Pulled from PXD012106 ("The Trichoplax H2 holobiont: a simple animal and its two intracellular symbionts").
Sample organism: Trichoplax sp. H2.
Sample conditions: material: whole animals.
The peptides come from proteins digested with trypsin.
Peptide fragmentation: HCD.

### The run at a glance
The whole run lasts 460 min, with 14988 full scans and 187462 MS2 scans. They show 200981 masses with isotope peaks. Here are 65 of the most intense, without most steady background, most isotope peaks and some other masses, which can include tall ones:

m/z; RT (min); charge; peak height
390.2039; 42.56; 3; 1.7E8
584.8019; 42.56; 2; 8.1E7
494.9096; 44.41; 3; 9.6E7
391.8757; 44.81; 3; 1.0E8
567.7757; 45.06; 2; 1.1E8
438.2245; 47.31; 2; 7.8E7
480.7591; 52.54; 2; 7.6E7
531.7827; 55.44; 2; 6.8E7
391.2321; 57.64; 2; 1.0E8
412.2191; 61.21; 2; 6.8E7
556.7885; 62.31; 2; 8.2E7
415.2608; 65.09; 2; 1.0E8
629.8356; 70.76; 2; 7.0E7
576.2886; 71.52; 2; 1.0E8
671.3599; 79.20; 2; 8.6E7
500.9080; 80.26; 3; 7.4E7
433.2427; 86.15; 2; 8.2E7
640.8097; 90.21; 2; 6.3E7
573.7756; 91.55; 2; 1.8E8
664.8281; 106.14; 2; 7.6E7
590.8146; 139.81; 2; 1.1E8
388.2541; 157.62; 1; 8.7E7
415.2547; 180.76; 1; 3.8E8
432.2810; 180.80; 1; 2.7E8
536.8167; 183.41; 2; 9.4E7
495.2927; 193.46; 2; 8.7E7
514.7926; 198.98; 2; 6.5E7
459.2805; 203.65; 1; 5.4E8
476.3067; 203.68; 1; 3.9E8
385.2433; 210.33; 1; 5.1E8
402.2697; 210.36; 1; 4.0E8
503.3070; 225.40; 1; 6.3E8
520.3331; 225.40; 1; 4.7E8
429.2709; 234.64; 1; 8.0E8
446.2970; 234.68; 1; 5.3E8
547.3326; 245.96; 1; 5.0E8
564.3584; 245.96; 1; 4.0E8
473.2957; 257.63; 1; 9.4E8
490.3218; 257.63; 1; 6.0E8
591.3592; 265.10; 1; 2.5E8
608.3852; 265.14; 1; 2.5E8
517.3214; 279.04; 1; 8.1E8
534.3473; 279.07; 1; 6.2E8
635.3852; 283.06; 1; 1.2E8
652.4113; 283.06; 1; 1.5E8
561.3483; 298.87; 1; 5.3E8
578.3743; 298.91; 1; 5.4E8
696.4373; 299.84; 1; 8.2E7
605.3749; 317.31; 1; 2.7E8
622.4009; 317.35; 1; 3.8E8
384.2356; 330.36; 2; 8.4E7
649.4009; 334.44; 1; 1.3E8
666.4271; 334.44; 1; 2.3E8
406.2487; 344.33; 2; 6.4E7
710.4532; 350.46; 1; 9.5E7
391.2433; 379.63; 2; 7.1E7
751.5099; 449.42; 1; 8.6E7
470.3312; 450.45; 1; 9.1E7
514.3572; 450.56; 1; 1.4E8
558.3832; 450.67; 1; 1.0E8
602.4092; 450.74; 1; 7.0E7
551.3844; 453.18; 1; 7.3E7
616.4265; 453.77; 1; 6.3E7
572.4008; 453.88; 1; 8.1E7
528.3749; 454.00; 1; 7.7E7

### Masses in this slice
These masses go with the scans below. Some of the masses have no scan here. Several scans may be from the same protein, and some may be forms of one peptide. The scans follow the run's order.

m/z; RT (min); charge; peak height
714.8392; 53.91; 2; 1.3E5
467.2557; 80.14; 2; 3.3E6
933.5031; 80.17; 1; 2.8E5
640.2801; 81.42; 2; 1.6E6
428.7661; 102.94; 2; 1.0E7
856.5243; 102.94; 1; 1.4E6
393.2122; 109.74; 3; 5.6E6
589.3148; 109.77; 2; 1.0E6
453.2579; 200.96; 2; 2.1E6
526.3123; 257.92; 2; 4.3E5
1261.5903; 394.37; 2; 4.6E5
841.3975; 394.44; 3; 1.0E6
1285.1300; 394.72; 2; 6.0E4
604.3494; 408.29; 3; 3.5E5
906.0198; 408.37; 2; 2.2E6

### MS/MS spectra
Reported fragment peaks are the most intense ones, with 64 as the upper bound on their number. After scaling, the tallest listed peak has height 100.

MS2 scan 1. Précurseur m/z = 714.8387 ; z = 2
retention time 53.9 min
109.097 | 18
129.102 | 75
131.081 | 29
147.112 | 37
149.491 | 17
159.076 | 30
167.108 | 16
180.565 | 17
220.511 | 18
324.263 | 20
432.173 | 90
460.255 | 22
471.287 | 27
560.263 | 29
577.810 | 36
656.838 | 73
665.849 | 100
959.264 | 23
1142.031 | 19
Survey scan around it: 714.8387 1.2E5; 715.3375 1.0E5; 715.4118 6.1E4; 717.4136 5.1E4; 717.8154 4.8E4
Interpretation: unidentified

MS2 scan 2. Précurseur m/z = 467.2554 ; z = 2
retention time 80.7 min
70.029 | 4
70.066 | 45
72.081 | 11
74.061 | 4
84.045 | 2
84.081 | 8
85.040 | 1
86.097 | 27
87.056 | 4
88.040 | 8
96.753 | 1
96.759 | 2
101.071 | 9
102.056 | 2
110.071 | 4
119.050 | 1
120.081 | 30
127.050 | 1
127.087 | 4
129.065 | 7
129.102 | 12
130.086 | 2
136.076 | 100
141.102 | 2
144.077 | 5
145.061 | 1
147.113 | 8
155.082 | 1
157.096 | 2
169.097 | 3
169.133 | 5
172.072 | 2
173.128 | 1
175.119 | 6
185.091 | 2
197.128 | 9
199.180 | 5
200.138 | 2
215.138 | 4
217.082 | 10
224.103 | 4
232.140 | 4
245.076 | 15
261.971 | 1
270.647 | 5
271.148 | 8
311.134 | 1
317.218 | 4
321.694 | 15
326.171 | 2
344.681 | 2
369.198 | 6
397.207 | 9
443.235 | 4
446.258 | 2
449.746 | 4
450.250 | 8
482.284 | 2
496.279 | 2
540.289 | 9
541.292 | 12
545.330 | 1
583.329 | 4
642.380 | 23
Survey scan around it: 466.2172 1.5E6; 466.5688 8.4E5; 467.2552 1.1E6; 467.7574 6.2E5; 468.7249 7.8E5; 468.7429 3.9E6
Interpretation: GAYPVEAVK
Match confidence: high
Source protein: Pyruvate kinase (TRIADDRAFT_35480, B3RNS0, Trichoplax adhaerens)
Explained peaks: 136.076 Imm-Y | 70.066 Imm-P | 642.380 y6 | 321.694 y6 2+ | 129.102 y1-H2O | 72.081 Imm-V | 197.128 internal PV | 101.071 a2 | 397.207 internal PVEA | 84.081 Imm-K-NH3 | 147.113 y1 | 129.065 b2 | 169.133 internal PV-CO | 317.218 y3 | 130.086 y1-NH3 | 84.045 Imm-E-H2O | 102.056 Imm-E | 446.258 y4 | 326.171 internal PVE | 496.279 internal PVEAV | 545.330 y5

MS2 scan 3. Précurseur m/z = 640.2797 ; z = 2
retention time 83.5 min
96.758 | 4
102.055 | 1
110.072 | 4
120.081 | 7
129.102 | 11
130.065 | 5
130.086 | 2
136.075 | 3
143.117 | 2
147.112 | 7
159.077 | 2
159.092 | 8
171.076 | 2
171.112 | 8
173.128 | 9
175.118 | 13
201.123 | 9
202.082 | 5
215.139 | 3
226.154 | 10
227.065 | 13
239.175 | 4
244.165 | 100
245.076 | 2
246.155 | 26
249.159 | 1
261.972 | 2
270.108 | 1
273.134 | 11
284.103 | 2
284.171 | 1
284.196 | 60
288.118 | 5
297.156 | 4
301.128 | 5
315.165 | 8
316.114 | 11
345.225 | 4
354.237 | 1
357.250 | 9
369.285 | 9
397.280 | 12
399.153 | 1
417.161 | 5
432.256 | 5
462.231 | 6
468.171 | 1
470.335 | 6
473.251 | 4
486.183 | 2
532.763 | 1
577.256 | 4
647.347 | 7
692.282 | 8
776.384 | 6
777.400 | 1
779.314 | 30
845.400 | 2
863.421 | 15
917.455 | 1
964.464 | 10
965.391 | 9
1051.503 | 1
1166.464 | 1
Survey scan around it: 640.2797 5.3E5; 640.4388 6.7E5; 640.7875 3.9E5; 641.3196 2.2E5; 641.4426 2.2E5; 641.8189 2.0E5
Interpretation: LSNWSDDTDAR
Match confidence: high
Source protein: Pyruvate kinase (TRIADDRAFT_35480, B3RNS0, Trichoplax adhaerens)
Explained peaks: 779.314 y7 | 246.155 y2 | 175.118 y1 | 965.391 y8 | 201.123 b2 | 173.128 a2 | 159.092 Imm-W | 692.282 y6 | 315.165 b3 | 462.231 y4 | 288.118 internal TDA | 577.256 y5 | 297.156 b3-H2O | 1166.464 y10 | 270.108 internal TDA-H2O

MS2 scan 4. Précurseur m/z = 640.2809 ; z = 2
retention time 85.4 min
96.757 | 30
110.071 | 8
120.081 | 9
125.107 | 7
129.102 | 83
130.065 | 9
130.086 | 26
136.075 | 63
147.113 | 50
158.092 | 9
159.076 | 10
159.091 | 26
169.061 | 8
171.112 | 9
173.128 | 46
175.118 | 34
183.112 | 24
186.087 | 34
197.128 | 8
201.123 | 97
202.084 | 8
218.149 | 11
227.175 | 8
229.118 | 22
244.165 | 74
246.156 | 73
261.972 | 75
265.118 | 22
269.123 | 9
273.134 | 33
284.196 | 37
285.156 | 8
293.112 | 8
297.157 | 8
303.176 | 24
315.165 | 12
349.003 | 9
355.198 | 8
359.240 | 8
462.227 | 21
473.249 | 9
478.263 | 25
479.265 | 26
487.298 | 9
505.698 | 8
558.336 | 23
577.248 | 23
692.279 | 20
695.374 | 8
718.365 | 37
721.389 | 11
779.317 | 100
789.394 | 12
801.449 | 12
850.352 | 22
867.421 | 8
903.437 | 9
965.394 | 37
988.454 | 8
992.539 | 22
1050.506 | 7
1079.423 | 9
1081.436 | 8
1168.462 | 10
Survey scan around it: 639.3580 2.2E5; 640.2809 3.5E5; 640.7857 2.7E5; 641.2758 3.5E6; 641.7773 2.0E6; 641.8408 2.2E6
The same precursor as scan 3, but 2 min later. Shared peaks include scan 3's b3, y1, y2, y4, y5, y6, y7 and y8.
Interpretation: LSNWSDDTDAR
Match confidence: high
Source protein: Pyruvate kinase (TRIADDRAFT_35480, B3RNS0, Trichoplax adhaerens)
Explained peaks: 779.317 y7 | 201.123 b2 | 246.156 y2 | 173.128 a2 | 965.394 y8 | 175.118 y1 | 159.091 Imm-W | 183.112 b2-H2O | 577.248 y5 | 462.227 y4 | 692.279 y6 | 315.165 b3 | 158.092 y1-NH3 | 1079.423 y9 | 297.157 b3-H2O

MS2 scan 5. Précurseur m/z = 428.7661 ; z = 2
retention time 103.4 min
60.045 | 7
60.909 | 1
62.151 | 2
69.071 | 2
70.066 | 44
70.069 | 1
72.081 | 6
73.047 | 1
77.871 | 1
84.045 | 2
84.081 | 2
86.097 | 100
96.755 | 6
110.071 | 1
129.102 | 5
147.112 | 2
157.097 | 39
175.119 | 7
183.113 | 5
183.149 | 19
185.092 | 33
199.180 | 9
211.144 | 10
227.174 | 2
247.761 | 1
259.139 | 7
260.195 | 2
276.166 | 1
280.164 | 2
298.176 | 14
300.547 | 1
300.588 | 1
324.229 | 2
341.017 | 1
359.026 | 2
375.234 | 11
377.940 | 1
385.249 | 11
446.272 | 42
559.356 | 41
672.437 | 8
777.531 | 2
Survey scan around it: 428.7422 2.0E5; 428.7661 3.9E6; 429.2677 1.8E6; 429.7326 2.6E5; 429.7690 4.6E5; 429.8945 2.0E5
Interpretation: SPIIAVTR
Match confidence: high
Source protein: Pyruvate kinase (TRIADDRAFT_35480, B3RNS0, Trichoplax adhaerens)
Explained peaks: 86.097 Imm-L/I | 70.066 Imm-P | 446.272 y4 | 559.356 y5 | 157.097 a2 | 185.092 b2 | 183.149 internal PI-CO | 298.176 b3 | 385.249 y7 2+ | 375.234 y3 | 211.144 internal PI | 199.180 internal II-CO | 672.437 y6 | 175.119 y1 | 60.045 a1 | 259.139 y2-NH3 | 72.081 Imm-V | 280.164 b3-H2O | 227.174 internal II | 324.229 internal PII | 276.166 y2

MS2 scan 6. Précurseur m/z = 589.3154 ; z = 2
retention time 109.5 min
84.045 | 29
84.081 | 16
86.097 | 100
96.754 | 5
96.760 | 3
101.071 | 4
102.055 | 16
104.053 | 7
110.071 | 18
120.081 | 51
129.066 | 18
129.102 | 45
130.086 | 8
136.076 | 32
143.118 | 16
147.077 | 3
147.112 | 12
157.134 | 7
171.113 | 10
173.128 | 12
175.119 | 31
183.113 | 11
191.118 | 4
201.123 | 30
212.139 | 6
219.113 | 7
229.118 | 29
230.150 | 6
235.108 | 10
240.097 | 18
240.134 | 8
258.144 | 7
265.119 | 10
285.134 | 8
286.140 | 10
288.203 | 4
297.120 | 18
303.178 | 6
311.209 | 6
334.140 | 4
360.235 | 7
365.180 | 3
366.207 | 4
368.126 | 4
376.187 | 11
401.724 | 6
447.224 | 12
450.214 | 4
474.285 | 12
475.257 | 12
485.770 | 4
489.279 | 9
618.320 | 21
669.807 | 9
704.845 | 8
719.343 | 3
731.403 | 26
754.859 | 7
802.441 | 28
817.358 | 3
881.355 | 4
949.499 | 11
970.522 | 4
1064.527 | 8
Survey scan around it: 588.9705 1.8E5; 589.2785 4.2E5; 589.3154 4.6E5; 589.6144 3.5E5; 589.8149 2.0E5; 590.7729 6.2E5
Interpretation: IDFAIEEGKR
Match confidence: high
Source protein: Pyruvate kinase (TRIADDRAFT_35480, B3RNS0, Trichoplax adhaerens)
Explained peaks: 86.097 Imm-L/I | 120.081 Imm-F | 175.119 y1 | 201.123 a2 | 84.045 Imm-E-H2O | 229.118 b2 | 802.441 y7 | 731.403 y6 | 618.320 y5 | 84.081 Imm-K-NH3 | 102.055 Imm-E | 475.257 y8 2+ | 447.224 b4 | 376.187 b3 | 489.279 y4 | 1064.527 y9 | 360.235 y3 | 219.113 internal FA | 401.724 y7 2+ | 334.140 internal DFA | 191.118 internal FA-CO | 366.207 y6 2+

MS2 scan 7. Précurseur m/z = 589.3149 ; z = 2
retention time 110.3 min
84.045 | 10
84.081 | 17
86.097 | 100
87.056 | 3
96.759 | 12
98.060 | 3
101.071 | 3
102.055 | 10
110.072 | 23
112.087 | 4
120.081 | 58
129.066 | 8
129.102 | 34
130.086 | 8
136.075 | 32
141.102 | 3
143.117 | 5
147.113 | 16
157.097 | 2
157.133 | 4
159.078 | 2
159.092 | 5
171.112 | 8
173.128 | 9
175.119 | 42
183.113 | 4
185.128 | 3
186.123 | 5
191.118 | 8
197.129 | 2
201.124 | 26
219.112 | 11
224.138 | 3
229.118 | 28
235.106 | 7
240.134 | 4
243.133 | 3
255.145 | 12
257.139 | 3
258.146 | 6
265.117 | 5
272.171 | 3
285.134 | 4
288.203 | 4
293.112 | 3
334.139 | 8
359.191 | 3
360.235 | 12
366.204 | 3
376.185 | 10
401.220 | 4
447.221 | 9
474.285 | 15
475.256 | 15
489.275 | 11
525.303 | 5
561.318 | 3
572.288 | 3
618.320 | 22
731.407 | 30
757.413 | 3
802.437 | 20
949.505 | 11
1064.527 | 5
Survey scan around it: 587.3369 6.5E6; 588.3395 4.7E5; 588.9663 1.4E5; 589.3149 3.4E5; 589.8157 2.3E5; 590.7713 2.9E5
The same precursor as scan 6. Shared peaks include that scan's y3, y4, y5, y6, y6 2+, y7, y8 2+ and y9.
Interpretation: IDFAIEEGKR
Match confidence: high
Source protein: Pyruvate kinase (TRIADDRAFT_35480, B3RNS0, Trichoplax adhaerens)
Explained peaks: 86.097 Imm-L/I | 120.081 Imm-F | 175.119 y1 | 731.407 y6 | 229.118 b2 | 201.124 a2 | 618.320 y5 | 802.437 y7 | 84.081 Imm-K-NH3 | 475.256 y8 2+ | 360.235 y3 | 949.505 y8 | 219.112 internal FA | 489.275 y4 | 84.045 Imm-E-H2O | 102.055 Imm-E | 376.185 b3 | 447.221 b4 | 191.118 internal FA-CO | 334.139 internal DFA | 1064.527 y9 | 186.123 internal GK | 157.133 internal AI-CO | 112.087 Imm-R-NH3 | 243.133 internal IE | 185.128 internal AI | 366.204 y6 2+

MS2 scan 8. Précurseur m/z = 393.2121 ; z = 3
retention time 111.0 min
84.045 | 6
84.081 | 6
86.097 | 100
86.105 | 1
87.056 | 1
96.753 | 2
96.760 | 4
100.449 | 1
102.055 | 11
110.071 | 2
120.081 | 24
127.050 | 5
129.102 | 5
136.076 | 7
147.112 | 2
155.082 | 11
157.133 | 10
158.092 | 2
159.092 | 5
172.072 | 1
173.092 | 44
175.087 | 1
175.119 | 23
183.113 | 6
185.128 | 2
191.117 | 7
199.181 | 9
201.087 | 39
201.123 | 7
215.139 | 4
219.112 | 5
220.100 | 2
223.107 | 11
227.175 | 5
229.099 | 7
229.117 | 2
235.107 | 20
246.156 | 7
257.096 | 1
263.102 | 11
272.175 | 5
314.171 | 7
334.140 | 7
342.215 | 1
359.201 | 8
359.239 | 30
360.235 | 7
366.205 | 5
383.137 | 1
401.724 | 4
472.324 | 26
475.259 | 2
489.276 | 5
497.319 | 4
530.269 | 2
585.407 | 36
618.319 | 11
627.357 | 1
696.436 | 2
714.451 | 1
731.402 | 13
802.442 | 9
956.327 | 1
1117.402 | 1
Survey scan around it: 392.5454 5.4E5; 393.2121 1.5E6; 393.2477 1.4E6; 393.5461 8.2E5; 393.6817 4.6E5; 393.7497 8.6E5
Same neutral mass as scan 7, in a different charge state. The peaks in common include that scan's y1, y3, y4, y5, y6, y6 2+, y7 and y8 2+.
Interpretation: IDFAIEEGKR
Match confidence: high
Source protein: Pyruvate kinase (TRIADDRAFT_35480, B3RNS0, Trichoplax adhaerens)
Explained peaks: 86.097 Imm-L/I | 120.081 Imm-F | 175.119 y1 | 731.402 y6 | 618.319 y5 | 102.055 Imm-E | 802.442 y7 | 360.235 y3 | 334.140 internal DFA | 201.123 a2 | 84.081 Imm-K-NH3 | 84.045 Imm-E-H2O | 366.205 y6 2+ | 489.276 y4 | 401.724 y7 2+ | 229.117 b2 | 475.259 y8 2+ | 158.092 y1-NH3
Another precursor seems to contribute: AELILAR (2+, m/z 393.25): 201.087 b2 | 246.156 y2 | 314.171 b3 | 359.239 y3 | 472.324 y4 | 585.407 y5 | 714.451 y6

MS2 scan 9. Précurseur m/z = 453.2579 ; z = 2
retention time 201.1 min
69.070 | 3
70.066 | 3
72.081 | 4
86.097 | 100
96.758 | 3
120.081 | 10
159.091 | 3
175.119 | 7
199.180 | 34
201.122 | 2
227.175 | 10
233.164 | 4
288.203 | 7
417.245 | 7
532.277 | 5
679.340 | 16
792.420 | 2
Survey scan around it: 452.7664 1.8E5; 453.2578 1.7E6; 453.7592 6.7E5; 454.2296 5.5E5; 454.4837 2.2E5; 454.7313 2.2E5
Interpretation: ILFDELR
Match confidence: high
Source protein: Pyruvate kinase (TRIADDRAFT_35480, B3RNS0, Trichoplax adhaerens)
Explained peaks: 86.097 Imm-L/I | 199.180 a2 | 679.340 y5 | 120.081 Imm-F | 227.175 b2 | 417.245 y3 | 175.119 y1 | 288.203 y2 | 532.277 y4 | 792.420 y6

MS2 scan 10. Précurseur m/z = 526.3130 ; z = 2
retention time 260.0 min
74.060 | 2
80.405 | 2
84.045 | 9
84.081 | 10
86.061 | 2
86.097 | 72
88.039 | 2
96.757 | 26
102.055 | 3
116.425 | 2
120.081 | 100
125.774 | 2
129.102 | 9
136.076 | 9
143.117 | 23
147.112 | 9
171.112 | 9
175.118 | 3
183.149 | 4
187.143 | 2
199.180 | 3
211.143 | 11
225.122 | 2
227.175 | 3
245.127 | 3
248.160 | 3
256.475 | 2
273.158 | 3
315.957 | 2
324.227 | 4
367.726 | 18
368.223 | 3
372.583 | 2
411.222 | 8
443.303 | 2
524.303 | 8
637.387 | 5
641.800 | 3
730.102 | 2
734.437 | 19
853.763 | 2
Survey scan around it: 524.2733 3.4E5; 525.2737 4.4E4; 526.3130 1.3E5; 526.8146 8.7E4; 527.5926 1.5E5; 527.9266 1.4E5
Interpretation: GLFPLIYTK
Match confidence: high
Source protein: Pyruvate kinase (TRIADDRAFT_35480, B3RNS0, Trichoplax adhaerens)
Explained peaks: 120.081 Imm-F | 86.097 Imm-L/I | 143.117 a2 | 734.437 y6 | 367.726 y6 2+ | 211.143 internal PL | 84.081 Imm-K-NH3 | 171.112 b2 | 129.102 y1-H2O | 147.112 y1 | 136.076 Imm-Y | 411.222 y3 | 524.303 y4 | 637.387 y5 | 183.149 internal PL-CO | 324.227 internal PLI | 248.160 y2 | 227.175 internal LI | 199.180 internal LI-CO | 245.127 internal FP | 74.060 Imm-T

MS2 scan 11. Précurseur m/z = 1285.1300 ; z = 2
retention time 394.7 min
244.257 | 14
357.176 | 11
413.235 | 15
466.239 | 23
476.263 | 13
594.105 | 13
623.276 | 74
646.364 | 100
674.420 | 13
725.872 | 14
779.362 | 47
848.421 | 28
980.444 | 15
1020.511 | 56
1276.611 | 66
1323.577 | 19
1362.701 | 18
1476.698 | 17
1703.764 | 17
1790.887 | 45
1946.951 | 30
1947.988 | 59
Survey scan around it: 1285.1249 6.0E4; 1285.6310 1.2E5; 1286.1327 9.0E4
Interpretation: IENHEGVSNIDDIITASDGIMVAR
Match confidence: fairly high
Source protein: Pyruvate kinase (TRIADDRAFT_35480, B3RNS0, Trichoplax adhaerens)
Explained peaks: 646.364 y6 | 623.276 b5 | 1276.611 parent-NH3 2+ | 1020.511 y10 | 779.362 b7 | 1790.887 y17 | 848.421 y8 | 1323.577 b12 | 980.444 b9 | 476.263 y4 | 357.176 b3

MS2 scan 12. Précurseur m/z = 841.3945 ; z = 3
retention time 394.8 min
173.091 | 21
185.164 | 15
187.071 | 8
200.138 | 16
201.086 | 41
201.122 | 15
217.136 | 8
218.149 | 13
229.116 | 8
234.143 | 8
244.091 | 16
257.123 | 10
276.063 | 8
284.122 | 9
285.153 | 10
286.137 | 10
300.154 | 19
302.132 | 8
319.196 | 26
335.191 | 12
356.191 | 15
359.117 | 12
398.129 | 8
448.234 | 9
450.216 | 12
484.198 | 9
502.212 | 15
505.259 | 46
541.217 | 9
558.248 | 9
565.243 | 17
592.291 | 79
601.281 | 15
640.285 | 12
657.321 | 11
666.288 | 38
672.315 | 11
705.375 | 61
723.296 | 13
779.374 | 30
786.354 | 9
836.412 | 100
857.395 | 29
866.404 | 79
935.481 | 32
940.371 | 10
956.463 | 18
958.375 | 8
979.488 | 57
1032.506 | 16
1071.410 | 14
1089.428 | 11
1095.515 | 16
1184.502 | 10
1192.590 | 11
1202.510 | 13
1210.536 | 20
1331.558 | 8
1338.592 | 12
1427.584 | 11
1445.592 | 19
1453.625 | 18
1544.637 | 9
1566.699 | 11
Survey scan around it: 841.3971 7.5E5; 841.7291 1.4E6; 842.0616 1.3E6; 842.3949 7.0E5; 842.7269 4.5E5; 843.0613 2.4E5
Interpretation: AEVSDVANAVLDGADC(cam)VMLSGETAK
Match confidence: high
Source protein: Pyruvate kinase (TRIADDRAFT_35480, B3RNS0, Trichoplax adhaerens)
Explained peaks: 836.412 y8 | 592.291 y6 | 705.375 y7 | 505.259 y5 | 201.086 b2 | 935.481 y9 | 857.395 b9 | 319.196 y3 | 173.091 a2 | 1210.536 y11 | 300.154 b3 | 956.463 b10 | 1453.625 y14 | 200.138 y2-H2O | 1095.515 y10 | 244.091 internal DGA | 201.122 y2-NH3 | 356.191 internal VANA | 601.281 b6 | 502.212 b5 | 218.149 y2 | 1338.592 y13 | 359.117 internal DGAD | 1566.699 y15 | 672.315 b7 | 257.123 internal ANA | 286.137 internal DVA | 285.153 internal VAN | 786.354 b8 | 484.198 b5-H2O | 284.122 internal VSD-H2O | 448.234 y4 | 229.116 internal EV | 302.132 internal VSD | 187.071 internal AD | 276.063 internal DC(cam)

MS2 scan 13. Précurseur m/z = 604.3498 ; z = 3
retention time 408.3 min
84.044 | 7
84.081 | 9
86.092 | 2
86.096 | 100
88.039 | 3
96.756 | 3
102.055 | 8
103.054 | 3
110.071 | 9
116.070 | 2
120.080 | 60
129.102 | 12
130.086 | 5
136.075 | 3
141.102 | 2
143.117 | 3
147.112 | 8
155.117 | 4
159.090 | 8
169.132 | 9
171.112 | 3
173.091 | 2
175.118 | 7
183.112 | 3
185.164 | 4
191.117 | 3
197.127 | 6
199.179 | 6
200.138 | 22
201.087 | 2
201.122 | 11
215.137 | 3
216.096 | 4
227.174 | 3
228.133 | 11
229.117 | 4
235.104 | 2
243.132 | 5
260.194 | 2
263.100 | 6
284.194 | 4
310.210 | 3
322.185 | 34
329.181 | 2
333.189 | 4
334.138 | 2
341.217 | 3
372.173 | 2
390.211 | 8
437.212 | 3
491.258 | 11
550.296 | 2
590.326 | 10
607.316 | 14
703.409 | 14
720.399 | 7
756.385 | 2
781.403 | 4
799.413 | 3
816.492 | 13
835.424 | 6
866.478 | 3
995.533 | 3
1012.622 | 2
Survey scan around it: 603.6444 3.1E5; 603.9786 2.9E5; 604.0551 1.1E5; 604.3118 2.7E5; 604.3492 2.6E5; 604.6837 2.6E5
Interpretation: LGILEEGSPVILVTGWK
Match confidence: high
Source protein: Pyruvate kinase (TRIADDRAFT_35480, B3RNS0, Trichoplax adhaerens)
Explained peaks: 86.096 Imm-L/I | 703.409 y6 | 816.492 y7 | 129.102 y1-H2O | 491.258 y4 | 590.326 y5 | 84.081 Imm-K-NH3 | 102.055 Imm-E | 159.090 Imm-W | 147.112 y1 | 390.211 y3 | 84.044 Imm-E-H2O | 130.086 y1-NH3 | 781.403 b8-H2O | 284.194 b3 | 333.189 y2 | 171.112 b2 | 799.413 b8 | 995.533 b10 | 310.210 internal PVI | 143.117 a2 | 372.173 internal LEE
Another precursor seems to contribute: NIINTAEAFDLGLDFR (3+, m/z 603.64): 175.118 y1 | 228.133 b2 | 322.185 y2 | 341.217 b3 | 437.212 y3 | 550.296 y4 | 607.316 y5 | 720.399 y6 | 756.385 b7 | 835.424 y7

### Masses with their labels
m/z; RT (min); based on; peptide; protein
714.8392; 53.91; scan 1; unlabelled; -
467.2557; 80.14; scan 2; GAYPVEAVK; Pyruvate kinase (B3RNS0)
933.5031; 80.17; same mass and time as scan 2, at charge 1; GAYPVEAVK; Pyruvate kinase (B3RNS0)
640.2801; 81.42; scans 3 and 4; LSNWSDDTDAR; Pyruvate kinase (B3RNS0)
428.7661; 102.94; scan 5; SPIIAVTR; Pyruvate kinase (B3RNS0)
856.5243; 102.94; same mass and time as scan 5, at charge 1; SPIIAVTR; Pyruvate kinase (B3RNS0)
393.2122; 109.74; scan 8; IDFAIEEGKR; Pyruvate kinase (B3RNS0)
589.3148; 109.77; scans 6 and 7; IDFAIEEGKR; Pyruvate kinase (B3RNS0)
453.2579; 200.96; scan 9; ILFDELR; Pyruvate kinase (B3RNS0)
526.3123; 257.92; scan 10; GLFPLIYTK; Pyruvate kinase (B3RNS0)
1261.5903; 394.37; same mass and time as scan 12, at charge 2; AEVSDVANAVLDGADC(cam)VMLSGETAK; Pyruvate kinase (B3RNS0)
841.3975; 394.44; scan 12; AEVSDVANAVLDGADC(cam)VMLSGETAK; Pyruvate kinase (B3RNS0)
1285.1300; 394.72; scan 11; IENHEGVSNIDDIITASDGIMVAR; Pyruvate kinase (B3RNS0)
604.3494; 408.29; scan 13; LGILEEGSPVILVTGWK; Pyruvate kinase (B3RNS0)
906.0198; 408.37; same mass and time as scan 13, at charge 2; LGILEEGSPVILVTGWK; Pyruvate kinase (B3RNS0)

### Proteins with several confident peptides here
- Scans 2, 3, 4, 5, 6, 7, 8, 9, 10, 11, 12 and 13: 9 peptides of Pyruvate kinase (TRIADDRAFT_35480, B3RNS0, Trichoplax adhaerens). These scans cover residues 227-250, 299-332, 349-355, 404-411, 424-432 and 435-472 of its 486 residues.